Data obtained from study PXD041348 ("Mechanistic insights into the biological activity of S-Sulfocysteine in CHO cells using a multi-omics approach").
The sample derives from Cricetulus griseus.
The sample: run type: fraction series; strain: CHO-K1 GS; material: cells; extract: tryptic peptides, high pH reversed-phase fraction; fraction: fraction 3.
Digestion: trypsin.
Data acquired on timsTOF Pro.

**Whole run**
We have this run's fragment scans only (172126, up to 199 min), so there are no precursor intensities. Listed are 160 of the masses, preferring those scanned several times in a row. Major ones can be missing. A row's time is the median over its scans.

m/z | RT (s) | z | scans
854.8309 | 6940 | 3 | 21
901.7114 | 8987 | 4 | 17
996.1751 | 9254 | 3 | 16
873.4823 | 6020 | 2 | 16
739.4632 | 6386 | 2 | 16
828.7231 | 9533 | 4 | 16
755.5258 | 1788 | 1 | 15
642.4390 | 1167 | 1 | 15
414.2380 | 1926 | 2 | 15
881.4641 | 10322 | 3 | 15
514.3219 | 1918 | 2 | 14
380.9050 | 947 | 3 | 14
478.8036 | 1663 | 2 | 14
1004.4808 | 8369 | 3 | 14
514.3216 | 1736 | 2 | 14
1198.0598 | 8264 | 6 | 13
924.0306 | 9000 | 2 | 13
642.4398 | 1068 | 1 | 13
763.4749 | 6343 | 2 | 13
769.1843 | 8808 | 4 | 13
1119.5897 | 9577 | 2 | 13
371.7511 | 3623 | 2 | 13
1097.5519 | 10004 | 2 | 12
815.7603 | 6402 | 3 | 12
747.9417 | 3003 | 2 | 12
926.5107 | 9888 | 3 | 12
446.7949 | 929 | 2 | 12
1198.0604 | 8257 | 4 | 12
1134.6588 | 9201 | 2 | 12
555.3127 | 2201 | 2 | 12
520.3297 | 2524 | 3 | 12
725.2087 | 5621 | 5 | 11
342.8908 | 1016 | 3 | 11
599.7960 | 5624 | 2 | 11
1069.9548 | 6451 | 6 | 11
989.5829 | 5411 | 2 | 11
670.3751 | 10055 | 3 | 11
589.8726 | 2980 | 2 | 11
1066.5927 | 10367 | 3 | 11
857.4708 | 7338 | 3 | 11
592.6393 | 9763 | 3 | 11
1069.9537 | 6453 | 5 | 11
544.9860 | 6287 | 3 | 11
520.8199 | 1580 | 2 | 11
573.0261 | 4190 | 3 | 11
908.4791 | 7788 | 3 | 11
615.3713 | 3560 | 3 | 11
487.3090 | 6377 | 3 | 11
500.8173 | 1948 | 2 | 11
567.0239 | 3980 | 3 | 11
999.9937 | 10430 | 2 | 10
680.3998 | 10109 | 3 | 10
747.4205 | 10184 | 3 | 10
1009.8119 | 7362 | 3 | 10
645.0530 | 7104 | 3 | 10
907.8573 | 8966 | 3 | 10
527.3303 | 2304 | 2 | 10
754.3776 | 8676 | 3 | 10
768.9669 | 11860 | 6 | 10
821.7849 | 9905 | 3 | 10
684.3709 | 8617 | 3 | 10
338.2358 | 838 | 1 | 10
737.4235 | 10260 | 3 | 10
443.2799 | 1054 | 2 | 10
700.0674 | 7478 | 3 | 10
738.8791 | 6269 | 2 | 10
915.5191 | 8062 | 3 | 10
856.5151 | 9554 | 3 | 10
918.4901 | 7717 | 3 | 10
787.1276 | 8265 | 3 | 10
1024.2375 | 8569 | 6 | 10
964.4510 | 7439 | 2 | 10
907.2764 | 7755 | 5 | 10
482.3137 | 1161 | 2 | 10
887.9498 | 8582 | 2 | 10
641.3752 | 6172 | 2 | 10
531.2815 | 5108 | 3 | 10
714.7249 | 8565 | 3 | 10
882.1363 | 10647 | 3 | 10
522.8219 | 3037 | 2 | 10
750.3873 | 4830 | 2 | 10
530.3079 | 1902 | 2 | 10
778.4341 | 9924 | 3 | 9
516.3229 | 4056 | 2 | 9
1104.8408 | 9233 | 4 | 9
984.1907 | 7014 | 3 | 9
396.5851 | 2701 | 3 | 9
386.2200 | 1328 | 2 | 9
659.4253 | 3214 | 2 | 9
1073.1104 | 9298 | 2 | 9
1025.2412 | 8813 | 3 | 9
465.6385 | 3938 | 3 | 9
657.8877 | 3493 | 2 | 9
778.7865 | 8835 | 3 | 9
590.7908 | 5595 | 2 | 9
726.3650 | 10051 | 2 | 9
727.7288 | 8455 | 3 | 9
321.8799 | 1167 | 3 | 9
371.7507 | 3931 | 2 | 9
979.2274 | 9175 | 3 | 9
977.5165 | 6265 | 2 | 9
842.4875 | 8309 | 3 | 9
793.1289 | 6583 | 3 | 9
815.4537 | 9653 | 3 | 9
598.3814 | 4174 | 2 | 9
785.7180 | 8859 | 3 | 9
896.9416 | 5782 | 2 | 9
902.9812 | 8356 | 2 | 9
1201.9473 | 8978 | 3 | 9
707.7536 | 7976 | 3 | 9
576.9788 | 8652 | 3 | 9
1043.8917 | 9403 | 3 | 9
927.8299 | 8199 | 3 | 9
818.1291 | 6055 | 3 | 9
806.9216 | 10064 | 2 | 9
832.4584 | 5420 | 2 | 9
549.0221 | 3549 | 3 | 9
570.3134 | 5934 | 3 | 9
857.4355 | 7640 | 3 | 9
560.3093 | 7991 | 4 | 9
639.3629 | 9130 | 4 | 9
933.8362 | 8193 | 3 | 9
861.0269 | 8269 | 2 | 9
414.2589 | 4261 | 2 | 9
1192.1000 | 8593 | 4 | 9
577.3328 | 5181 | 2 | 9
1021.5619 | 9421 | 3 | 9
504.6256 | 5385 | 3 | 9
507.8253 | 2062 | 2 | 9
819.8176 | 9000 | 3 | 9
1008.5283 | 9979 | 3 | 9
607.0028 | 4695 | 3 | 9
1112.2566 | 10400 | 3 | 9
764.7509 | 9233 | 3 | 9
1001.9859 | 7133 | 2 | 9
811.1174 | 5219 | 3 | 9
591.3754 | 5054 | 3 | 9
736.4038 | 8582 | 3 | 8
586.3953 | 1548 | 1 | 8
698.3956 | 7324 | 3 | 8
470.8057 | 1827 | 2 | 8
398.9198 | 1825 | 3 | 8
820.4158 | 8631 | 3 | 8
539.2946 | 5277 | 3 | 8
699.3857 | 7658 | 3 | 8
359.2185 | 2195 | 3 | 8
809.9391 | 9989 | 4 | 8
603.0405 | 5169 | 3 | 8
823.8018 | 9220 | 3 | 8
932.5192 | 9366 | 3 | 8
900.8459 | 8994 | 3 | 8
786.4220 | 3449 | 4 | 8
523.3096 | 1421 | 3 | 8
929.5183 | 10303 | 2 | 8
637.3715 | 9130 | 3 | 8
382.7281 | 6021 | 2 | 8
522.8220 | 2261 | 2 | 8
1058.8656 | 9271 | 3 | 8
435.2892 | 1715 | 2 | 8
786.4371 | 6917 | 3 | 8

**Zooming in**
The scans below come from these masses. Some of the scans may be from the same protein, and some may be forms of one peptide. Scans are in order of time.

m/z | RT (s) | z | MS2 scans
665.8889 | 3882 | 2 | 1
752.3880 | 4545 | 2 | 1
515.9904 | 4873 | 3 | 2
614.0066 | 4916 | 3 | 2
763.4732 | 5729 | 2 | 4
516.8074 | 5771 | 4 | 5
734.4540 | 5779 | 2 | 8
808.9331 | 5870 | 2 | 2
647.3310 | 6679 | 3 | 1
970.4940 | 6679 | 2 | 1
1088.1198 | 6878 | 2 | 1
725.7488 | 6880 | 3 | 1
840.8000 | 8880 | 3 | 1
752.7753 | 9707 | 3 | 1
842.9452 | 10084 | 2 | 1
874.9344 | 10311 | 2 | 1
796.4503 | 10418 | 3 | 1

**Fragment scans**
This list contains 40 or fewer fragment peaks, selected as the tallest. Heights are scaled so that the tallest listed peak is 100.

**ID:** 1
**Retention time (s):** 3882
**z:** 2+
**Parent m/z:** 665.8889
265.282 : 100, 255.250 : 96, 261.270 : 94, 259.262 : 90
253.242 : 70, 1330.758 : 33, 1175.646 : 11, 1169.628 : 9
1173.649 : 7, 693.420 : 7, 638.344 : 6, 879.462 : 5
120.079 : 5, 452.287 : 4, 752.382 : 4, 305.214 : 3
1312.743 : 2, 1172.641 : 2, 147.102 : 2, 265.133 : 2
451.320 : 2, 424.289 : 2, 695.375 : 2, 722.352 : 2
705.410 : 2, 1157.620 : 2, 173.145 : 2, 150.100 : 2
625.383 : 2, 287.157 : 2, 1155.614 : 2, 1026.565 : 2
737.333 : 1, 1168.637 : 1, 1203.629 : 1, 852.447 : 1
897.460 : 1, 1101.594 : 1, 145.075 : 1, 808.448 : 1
Assignment: [TMTpro]-FADGGQK[TMTpro] - 90%
Source protein: RNA-binding motif, single-stranded-interacting protein 1 isoform X1 (Rbms1, A0A9J7G6P3)
Assigned peaks: {"120.08": "immonium F", "305.21": "tag ion", "424.29": "a1", "451.32": "y1", "452.29": "b1", "638.34": "b3", "693.42": "y4", "695.38": "b4", "752.38": "b5", "808.45": "y5", "1330.76": "precursor"}

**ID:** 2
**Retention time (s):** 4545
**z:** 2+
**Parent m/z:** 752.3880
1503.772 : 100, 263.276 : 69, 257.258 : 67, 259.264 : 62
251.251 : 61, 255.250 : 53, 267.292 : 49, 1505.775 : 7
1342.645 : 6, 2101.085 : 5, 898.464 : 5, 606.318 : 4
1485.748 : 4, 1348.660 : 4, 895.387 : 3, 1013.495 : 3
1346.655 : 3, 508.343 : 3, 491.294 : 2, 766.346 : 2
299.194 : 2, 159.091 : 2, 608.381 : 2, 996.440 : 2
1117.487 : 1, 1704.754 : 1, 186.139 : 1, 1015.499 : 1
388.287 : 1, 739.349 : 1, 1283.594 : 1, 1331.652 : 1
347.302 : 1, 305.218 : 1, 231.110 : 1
Assignment: [TMTpro]-WDC[Carbamidomethyl]ETGK[TMTpro] - 80%
Source protein: Eukaryotic translation initiation factor 3 subunit I (Eif3i, A0A8C2MPX7), if the peptide is right
Assigned peaks: {"159.09": "immonium W", "491.29": "b1", "508.34": "y2", "606.32": "b2", "766.35": "b3", "895.39": "b4", "898.46": "y5", "996.44": "b5", "1013.50": "y6", "1503.77": "precursor"}

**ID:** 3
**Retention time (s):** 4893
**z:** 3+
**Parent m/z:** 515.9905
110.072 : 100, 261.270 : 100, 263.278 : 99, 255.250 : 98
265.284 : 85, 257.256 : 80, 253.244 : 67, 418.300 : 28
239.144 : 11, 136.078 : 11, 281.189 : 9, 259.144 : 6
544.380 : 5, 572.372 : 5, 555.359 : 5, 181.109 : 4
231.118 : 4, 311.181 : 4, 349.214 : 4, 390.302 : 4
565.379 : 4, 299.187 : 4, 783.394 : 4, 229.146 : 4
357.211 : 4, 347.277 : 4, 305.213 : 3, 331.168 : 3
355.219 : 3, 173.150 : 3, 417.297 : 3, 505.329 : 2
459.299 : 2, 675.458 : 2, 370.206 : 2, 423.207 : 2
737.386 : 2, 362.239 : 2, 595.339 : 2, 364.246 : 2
Assignment: none found

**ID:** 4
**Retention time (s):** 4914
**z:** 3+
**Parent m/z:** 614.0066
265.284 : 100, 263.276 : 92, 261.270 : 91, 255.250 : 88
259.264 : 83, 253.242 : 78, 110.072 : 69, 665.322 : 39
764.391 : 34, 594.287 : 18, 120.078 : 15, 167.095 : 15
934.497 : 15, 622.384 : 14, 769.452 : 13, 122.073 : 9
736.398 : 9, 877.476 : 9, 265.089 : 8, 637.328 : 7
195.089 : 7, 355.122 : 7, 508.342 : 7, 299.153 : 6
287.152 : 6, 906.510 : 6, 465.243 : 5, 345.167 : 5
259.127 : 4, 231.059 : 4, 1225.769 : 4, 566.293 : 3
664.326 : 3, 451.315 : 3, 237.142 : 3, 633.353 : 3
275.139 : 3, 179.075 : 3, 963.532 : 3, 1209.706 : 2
Assignment: [TMTpro]-C[Carbamidomethyl]EAVIGHFNGK[TMTpro] - 99%
Source protein: RNA-binding motif, single-stranded-interacting protein 1 isoform X1 (Rbms1, A0A9J7G6P3)
Assigned peaks: {"110.07": "immonium H", "451.32": "y1", "465.24": "b1", "508.34": "y2", "566.29": "a2", "594.29": "b2", "622.38": "y3", "637.33": "a3", "665.32": "b3", "736.40": "a4", "764.39": "b4", "769.45": "y4", "877.48": "b5", "906.51": "y5", "934.50": "b6", "963.53": "y6"}

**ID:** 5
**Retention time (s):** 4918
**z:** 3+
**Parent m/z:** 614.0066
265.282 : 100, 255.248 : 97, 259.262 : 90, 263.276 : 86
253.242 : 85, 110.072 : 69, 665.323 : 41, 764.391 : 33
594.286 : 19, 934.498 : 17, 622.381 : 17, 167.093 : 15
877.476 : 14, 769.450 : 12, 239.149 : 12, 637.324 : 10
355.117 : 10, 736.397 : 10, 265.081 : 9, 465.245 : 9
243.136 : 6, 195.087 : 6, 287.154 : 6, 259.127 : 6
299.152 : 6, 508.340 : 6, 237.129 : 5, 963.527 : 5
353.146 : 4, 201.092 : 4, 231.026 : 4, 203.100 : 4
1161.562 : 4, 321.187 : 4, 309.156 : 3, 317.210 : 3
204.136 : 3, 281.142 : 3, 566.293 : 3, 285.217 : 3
Same precursor as scan 4 and at about the same time. The peaks in common include scan 4's b3, b4, b5, b6, y2, y3, y4 and y6.
Assignment: [TMTpro]-C[Carbamidomethyl]EAVIGHFNGK[TMTpro] - 99%
Source protein: RNA-binding motif, single-stranded-interacting protein 1 isoform X1 (Rbms1, A0A9J7G6P3)
Assigned peaks: {"110.07": "immonium H", "465.25": "b1", "508.34": "y2", "566.29": "a2", "594.29": "b2", "622.38": "y3", "637.32": "a3", "665.32": "b3", "736.40": "a4", "764.39": "b4", "769.45": "y4", "877.48": "b5", "934.50": "b6", "963.53": "y6"}

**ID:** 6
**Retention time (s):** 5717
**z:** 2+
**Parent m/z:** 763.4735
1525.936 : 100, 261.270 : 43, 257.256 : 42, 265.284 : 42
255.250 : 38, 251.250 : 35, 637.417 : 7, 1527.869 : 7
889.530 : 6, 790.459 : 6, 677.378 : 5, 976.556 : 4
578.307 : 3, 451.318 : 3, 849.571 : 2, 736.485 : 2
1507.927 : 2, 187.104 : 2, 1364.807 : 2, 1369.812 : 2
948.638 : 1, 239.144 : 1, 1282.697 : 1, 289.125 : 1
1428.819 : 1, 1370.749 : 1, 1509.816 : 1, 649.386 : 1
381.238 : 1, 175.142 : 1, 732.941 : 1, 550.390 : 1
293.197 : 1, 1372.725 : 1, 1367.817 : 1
Assignment: [TMTpro]-SGEVLVSVK[TMTpro] - 90%
Source protein: Eukaryotic translation initiation factor 3 subunit I (Eif3i, A0A8C2MPX7)
Assigned peaks: {"451.32": "y1", "550.39": "y2", "578.31": "b3", "637.42": "y3", "649.39": "a4", "677.38": "b4", "736.49": "y4", "790.46": "b5", "849.57": "y5", "889.53": "b6", "948.64": "y6", "976.56": "b7", "1525.94": "precursor"}

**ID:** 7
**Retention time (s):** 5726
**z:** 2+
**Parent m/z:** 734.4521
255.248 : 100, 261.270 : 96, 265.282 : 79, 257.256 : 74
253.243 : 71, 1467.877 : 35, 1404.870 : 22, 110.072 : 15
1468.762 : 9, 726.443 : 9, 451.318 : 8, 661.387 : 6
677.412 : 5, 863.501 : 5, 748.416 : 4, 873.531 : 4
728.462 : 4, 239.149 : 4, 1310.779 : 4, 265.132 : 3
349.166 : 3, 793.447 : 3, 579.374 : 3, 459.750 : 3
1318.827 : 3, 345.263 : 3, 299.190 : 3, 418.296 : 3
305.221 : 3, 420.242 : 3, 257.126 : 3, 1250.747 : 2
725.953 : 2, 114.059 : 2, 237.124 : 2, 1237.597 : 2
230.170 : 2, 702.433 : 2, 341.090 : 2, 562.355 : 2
Assignment: [TMTpro]-LLEVNGSK[TMTpro] - 50% / [TMTpro]-LDLLEEK[TMTpro] - 15%
Source protein: Myotubularin related protein 6 (Mtmr6, A0A8C2M3Z5), if the peptide is right
Assigned peaks, assuming the first: {"418.30": "b1", "451.32": "y1", "725.95": "precursor-NH3++", "873.53": "b5"}
Likely also present: [TMTpro]-DIQSC[Carbamidomethyl]TVEVHFQK[TMTpro], 3+, precursor 733.73. Ions: b3 661.39, y3 726.44, b4 748.42, y4 863.50, b8 1237.60

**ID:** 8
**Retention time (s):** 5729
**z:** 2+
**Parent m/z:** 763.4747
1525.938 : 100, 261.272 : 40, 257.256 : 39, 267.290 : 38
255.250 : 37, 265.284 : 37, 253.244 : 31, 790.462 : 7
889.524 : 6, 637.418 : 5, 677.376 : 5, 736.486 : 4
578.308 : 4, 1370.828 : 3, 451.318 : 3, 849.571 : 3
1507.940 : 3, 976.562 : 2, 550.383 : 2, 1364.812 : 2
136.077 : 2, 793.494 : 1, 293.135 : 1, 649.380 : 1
The same precursor as scan 6 and at about the same time. Shared peaks include that scan's b5, b6, b7, y1, y2, y3, y4 and y5.
Assignment: [TMTpro]-SGEVLVSVK[TMTpro] - 90%
Source protein: Eukaryotic translation initiation factor 3 subunit I (Eif3i, A0A8C2MPX7)
Assigned peaks: {"451.32": "y1", "550.38": "y2", "578.31": "b3", "637.42": "y3", "649.38": "a4", "677.38": "b4", "736.49": "y4", "790.46": "b5", "849.57": "y5", "889.52": "b6", "976.56": "b7", "1525.94": "precursor"}

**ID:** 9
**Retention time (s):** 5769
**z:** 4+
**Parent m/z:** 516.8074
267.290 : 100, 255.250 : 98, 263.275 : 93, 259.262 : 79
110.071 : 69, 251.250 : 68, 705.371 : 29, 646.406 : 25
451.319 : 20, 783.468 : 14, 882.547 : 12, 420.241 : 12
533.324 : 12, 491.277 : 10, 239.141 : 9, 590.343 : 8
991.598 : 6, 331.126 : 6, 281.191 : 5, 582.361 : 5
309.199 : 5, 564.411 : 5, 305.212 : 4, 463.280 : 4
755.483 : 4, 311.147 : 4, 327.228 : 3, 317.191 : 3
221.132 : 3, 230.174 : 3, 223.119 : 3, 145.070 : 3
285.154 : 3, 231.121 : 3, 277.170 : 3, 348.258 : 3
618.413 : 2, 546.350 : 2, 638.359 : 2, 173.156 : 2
Assignment: [TMTpro]-DLLHVHPESPALK[TMTpro] - 99%
Source protein: Myotubularin related protein 6 (Mtmr6, A0A8C2M3Z5)
Assigned peaks: {"110.07": "immonium H", "305.21": "tag ion", "420.24": "b1", "451.32": "y1", "533.32": "b2", "564.41": "y2", "618.41": "a3", "646.41": "b3", "783.47": "b4", "882.55": "b5"}

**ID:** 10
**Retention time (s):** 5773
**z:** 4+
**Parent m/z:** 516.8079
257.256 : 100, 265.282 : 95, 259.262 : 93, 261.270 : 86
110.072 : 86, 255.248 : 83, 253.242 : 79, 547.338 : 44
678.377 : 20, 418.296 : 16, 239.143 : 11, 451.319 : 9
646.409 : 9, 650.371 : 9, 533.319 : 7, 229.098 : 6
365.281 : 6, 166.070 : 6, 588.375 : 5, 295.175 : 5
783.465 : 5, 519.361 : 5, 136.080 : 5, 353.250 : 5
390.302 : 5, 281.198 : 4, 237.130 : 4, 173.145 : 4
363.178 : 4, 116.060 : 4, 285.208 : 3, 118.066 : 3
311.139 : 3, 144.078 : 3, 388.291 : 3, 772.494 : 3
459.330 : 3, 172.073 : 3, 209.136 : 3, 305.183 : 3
Same precursor as scan 9 and at about the same time. Shared peaks include scan 9's b2, b3, b4 and y1.
Assignment: [TMTpro]-DLLHVHPESPALK[TMTpro] - 50%
Source protein: Myotubularin related protein 6 (Mtmr6, A0A8C2M3Z5), if the peptide is right
Assigned peaks: {"110.07": "immonium H", "451.32": "y1", "533.32": "b2", "646.41": "b3", "783.47": "b4"}

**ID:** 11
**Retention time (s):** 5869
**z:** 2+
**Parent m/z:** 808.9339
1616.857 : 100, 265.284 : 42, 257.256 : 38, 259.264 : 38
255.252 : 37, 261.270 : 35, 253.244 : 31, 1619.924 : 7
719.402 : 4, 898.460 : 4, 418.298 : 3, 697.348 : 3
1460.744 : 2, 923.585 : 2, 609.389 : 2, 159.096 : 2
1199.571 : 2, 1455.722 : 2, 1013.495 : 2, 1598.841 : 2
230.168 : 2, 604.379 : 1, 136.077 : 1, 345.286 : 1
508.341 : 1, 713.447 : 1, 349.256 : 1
Assignment: [TMTpro]-LWDC[Carbamidomethyl]ETGK[TMTpro] - 90%
Source protein: Eukaryotic translation initiation factor 3 subunit I (Eif3i, A0A8C2MPX7)
Assigned peaks: {"418.30": "b1", "508.34": "y2", "604.38": "b2", "609.39": "y3", "719.40": "b3", "898.46": "y5", "1013.50": "y6", "1199.57": "y7", "1616.86": "precursor"}

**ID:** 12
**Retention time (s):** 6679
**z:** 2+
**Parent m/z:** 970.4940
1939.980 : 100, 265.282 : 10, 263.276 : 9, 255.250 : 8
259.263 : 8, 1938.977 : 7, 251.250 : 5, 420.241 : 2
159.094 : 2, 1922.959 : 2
Assignment: [TMTpro]-DPTVNVWYSVNGER - 60%
Source protein: Eukaryotic translation initiation factor 3 subunit I (Eif3i, A0A8C2MPX7), if the peptide is right
Assigned peaks: {"159.09": "immonium W", "420.24": "b1", "1939.98": "precursor"}

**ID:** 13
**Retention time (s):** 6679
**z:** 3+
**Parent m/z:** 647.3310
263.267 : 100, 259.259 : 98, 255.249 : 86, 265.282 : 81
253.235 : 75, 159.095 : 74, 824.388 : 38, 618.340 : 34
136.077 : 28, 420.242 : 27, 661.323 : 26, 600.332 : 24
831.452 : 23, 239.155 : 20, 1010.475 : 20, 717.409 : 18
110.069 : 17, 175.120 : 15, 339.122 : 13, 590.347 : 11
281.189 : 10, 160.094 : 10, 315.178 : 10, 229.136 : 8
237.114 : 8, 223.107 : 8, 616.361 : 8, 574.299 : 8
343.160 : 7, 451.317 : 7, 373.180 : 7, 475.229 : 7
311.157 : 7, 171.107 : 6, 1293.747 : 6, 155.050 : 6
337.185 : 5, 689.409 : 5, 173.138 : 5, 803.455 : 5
Assignment: [TMTpro]-DPTVNVWYSVNGER - 99%
Source protein: Eukaryotic translation initiation factor 3 subunit I (Eif3i, A0A8C2MPX7)
Assigned peaks: {"136.08": "immonium Y", "175.12": "y1", "420.24": "b1", "475.23": "y4", "574.30": "y5", "590.35": "a3", "600.33": "b3-H2O", "618.34": "b3", "661.32": "y6", "717.41": "b4", "803.46": "a5", "824.39": "y7", "831.45": "b5", "1010.48": "y8"}

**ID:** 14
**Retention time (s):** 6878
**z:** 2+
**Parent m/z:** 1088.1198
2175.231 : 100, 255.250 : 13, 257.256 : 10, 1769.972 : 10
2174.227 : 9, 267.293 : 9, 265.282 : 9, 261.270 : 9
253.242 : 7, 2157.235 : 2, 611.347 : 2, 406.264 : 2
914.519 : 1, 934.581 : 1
Assignment: [TMTpro]-TPPGVSAPTEPLLC[Carbamidomethyl]K[TMTpro] - 90%
Source protein: RNA-binding motif, single-stranded-interacting protein 1 isoform X1 (Rbms1, A0A9J7G6P3)
Assigned peaks: {"406.26": "b1", "611.35": "y2", "914.52": "b7", "934.58": "y5", "1769.97": "y14", "2175.23": "precursor"}

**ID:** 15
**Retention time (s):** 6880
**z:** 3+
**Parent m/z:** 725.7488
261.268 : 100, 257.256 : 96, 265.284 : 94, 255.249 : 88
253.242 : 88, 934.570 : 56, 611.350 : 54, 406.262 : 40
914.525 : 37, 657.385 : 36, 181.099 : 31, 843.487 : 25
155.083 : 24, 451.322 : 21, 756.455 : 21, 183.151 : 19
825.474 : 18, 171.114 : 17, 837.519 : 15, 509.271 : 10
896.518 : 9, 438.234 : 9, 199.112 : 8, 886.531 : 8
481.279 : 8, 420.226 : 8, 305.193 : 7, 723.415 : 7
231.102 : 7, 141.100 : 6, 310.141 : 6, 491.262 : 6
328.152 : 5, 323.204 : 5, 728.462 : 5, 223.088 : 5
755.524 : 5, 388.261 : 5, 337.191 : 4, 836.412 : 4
The same neutral mass as scan 14, at another charge and at about the same time. The peaks in common include scan 14's b1, b7, y2 and y5.
Assignment: [TMTpro]-TPPGVSAPTEPLLC[Carbamidomethyl]K[TMTpro] - 99%
Source protein: RNA-binding motif, single-stranded-interacting protein 1 isoform X1 (Rbms1, A0A9J7G6P3)
Assigned peaks: {"310.14": "internal-PTE-H2O", "328.15": "internal-PTE", "406.26": "b1", "438.23": "internal-PPGVS", "451.32": "y1", "509.27": "internal-PPGVSA", "611.35": "y2", "657.39": "b4", "728.46": "a5", "756.46": "b5", "825.47": "b6-H2O", "837.52": "y4", "843.49": "b6", "886.53": "a7", "896.52": "b7-H2O", "914.53": "b7", "934.57": "y5"}

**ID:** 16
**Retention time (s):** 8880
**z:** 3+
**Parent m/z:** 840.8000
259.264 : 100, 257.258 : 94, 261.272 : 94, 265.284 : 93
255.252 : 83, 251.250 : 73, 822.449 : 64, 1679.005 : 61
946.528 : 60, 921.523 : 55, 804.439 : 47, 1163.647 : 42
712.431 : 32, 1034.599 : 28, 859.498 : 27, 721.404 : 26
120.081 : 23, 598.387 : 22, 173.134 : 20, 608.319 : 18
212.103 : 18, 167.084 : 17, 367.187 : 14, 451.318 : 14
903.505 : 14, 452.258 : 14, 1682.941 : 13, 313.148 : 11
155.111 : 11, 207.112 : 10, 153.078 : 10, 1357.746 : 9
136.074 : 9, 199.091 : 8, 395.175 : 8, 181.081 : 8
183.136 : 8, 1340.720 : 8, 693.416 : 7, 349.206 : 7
Assignment: [TMTpro]-SESLTVLEPNTVSFNFK[TMTpro] - 99%
Source protein: Myotubularin related protein 6 (Mtmr6, A0A8C2M3Z5)
Assigned peaks: {"120.08": "immonium F", "313.15": "internal-PNT", "451.32": "y1", "598.39": "y2", "608.32": "b3", "712.43": "y3", "721.40": "b4", "804.44": "b5-H2O", "822.45": "b5", "859.50": "y4", "903.51": "b6-H2O", "921.52": "b6", "946.53": "y5", "1034.60": "b7", "1163.65": "b8", "1340.72": "y9-NH3", "1357.75": "y9"}

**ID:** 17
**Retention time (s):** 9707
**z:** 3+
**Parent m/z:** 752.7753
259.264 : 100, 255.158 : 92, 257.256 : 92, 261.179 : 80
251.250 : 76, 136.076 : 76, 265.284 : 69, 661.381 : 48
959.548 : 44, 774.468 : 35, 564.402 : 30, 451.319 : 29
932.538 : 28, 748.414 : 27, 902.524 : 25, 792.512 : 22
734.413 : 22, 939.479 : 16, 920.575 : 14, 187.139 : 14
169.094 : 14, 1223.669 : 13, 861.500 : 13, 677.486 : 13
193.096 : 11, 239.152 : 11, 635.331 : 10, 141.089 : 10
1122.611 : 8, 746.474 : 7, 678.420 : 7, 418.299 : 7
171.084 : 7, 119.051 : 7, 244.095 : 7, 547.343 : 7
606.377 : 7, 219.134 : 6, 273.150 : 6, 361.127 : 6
Assignment: [TMTpro]-LENLQGYTLQDLLK[TMTpro] - 99%
Source protein: Bromodomain-containing protein 4-like (LOC113832785, A0A9J7EYU5)
Assigned peaks: {"136.08": "immonium Y", "418.30": "b1", "451.32": "y1", "547.34": "b2", "564.40": "y2", "661.38": "b3", "677.49": "y3", "746.47": "a4", "774.47": "b4", "792.51": "y4", "902.52": "b5", "920.58": "y5", "959.55": "b6", "1122.61": "b7", "1223.67": "b8"}

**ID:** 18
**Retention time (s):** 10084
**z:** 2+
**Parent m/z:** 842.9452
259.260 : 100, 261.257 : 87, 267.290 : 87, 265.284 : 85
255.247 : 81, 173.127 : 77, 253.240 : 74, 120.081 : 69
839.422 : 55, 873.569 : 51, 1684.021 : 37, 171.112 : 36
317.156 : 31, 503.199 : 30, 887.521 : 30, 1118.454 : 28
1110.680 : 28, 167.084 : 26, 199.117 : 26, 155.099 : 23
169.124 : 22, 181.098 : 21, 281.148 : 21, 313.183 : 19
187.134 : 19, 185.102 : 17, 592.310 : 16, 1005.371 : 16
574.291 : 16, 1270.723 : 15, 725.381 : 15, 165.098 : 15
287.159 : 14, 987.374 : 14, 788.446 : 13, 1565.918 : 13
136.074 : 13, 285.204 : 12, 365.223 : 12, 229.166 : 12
Assignment: [TMTpro]-DGTFNPQTIFQI - 40%
Source protein: Bromodomain-containing protein 4-like (LOC113832785, A0A9J7EYU5), if the peptide is right
Assigned peaks: {"120.08": "immonium F", "725.38": "b4", "839.42": "b5"}

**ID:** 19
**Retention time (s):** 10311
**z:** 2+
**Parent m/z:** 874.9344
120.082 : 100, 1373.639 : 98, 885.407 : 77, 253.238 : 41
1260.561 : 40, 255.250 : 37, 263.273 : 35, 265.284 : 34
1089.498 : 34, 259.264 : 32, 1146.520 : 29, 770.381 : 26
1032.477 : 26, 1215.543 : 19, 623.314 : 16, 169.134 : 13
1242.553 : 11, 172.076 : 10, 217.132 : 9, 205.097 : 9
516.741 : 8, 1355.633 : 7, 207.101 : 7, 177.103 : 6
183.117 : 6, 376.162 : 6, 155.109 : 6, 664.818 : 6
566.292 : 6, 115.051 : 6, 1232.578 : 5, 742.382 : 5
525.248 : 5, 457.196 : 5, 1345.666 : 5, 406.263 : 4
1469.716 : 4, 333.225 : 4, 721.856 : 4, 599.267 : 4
Assignment: [TMTpro]-TC[Carbamidomethyl]GFDFGGNIIML - 99%
Source protein: Eukaryotic translation initiation factor 3 subunit I (Eif3i, A0A8C2MPX7)
Assigned peaks: {"115.05": "internal-GG", "120.08": "immonium F", "177.10": "internal-GF-CO", "205.10": "internal-GF", "376.16": "internal-FGGN", "406.26": "b1", "566.29": "b2", "623.31": "b3", "742.38": "a4", "770.38": "b4", "885.41": "b5", "1032.48": "b6", "1089.50": "b7", "1146.52": "b8", "1242.55": "b9-H2O", "1260.56": "b9", "1355.63": "b10-H2O", "1373.64": "b10", "1469.72": "b11-NH3"}

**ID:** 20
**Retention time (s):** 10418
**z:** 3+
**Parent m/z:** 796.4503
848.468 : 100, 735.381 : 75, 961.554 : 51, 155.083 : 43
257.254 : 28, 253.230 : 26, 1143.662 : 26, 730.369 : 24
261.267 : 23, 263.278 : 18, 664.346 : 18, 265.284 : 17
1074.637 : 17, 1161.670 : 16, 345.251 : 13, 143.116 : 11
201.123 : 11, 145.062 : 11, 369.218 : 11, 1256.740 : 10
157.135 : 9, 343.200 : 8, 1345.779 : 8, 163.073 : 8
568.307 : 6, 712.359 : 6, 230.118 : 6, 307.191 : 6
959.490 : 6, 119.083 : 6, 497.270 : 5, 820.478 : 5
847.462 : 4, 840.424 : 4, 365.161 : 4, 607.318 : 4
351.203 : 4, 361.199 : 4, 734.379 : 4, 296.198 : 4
Assignment: [TMTpro]-TEEAILISLAALQPGLTQAGS - 90%
Source protein: 28S rRNA (uridine-N(3))-methyltransferase (LOC100770213, A0A8C2MVW1)
Assigned peaks: {"145.06": "y2-H2O", "155.08": "internal-PG", "163.07": "y2", "201.12": "internal-IS", "343.20": "internal-LTQ", "497.27": "internal-PGLTQ", "568.31": "internal-PGLTQA", "664.35": "b3", "712.36": "y8-H2O", "730.37": "y8", "735.38": "b4", "820.48": "a5", "840.42": "y9-H2O", "848.47": "b5", "961.55": "b6", "1074.64": "b7", "1143.66": "b8-H2O", "1161.67": "b8", "1256.74": "b9-H2O", "1345.78": "b10"}

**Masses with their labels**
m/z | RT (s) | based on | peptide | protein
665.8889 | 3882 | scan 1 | [TMTpro]-FADGGQK[TMTpro] | Rbms1
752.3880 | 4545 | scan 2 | [TMTpro]-WDC[Carbamidomethyl]ETGK[TMTpro] (uncertain) | Eif3i, if the peptide is right
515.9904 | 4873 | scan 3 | unknown | -
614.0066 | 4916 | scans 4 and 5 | [TMTpro]-C[Carbamidomethyl]EAVIGHFNGK[TMTpro] | Rbms1
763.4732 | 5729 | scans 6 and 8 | [TMTpro]-SGEVLVSVK[TMTpro] | Eif3i
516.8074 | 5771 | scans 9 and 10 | [TMTpro]-DLLHVHPESPALK[TMTpro] | Mtmr6
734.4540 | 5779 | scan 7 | [TMTpro]-LLEVNGSK[TMTpro] (only a guess) | Mtmr6, if the peptide is right
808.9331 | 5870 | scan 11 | [TMTpro]-LWDC[Carbamidomethyl]ETGK[TMTpro] | Eif3i
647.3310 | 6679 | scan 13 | [TMTpro]-DPTVNVWYSVNGER | Eif3i
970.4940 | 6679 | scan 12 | [TMTpro]-DPTVNVWYSVNGER (uncertain) | Eif3i, if the peptide is right
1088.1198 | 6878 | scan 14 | [TMTpro]-TPPGVSAPTEPLLC[Carbamidomethyl]K[TMTpro] | Rbms1
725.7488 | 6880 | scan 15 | [TMTpro]-TPPGVSAPTEPLLC[Carbamidomethyl]K[TMTpro] | Rbms1
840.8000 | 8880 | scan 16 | [TMTpro]-SESLTVLEPNTVSFNFK[TMTpro] | Mtmr6
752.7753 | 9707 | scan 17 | [TMTpro]-LENLQGYTLQDLLK[TMTpro] | Bromodomain-containing protein 4-like (A0A9J7EYU5)
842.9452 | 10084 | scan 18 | [TMTpro]-DGTFNPQTIFQI (only a guess) | Bromodomain-containing protein 4-like (A0A9J7EYU5), if the peptide is right
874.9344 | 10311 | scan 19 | [TMTpro]-TC[Carbamidomethyl]GFDFGGNIIML | Eif3i
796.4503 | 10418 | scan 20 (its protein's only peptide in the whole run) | [TMTpro]-TEEAILISLAALQPGLTQAGS | 28S rRNA (uridine-N(3))-methyltransferase (A0A8C2MVW1) (rests on one peptide)

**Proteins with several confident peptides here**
- Scans 1, 4, 5, 14 and 15: 3 peptides of RNA-binding motif, single-stranded-interacting protein 1 isoform X1 (Rbms1, A0A9J7G6P3). These scans cover residues 194-204 and 208-229 of its 422 residues.
- Scans 6, 8, 11, 13 and 19: 4 peptides of Eukaryotic translation initiation factor 3 subunit I (Eif3i, A0A8C2MPX7). These scans cover residues 40-53, 87-94, 107-119 and 186-194 of its 334 residues. Scans 2 and 12 may belong here too.
- Scans 9 and 16: 2 peptides of Myotubularin related protein 6 (Mtmr6, A0A8C2M3Z5). These scans cover residues 515-531 and 586-598 of its 654 residues. Scans 7 and 10 may belong here too.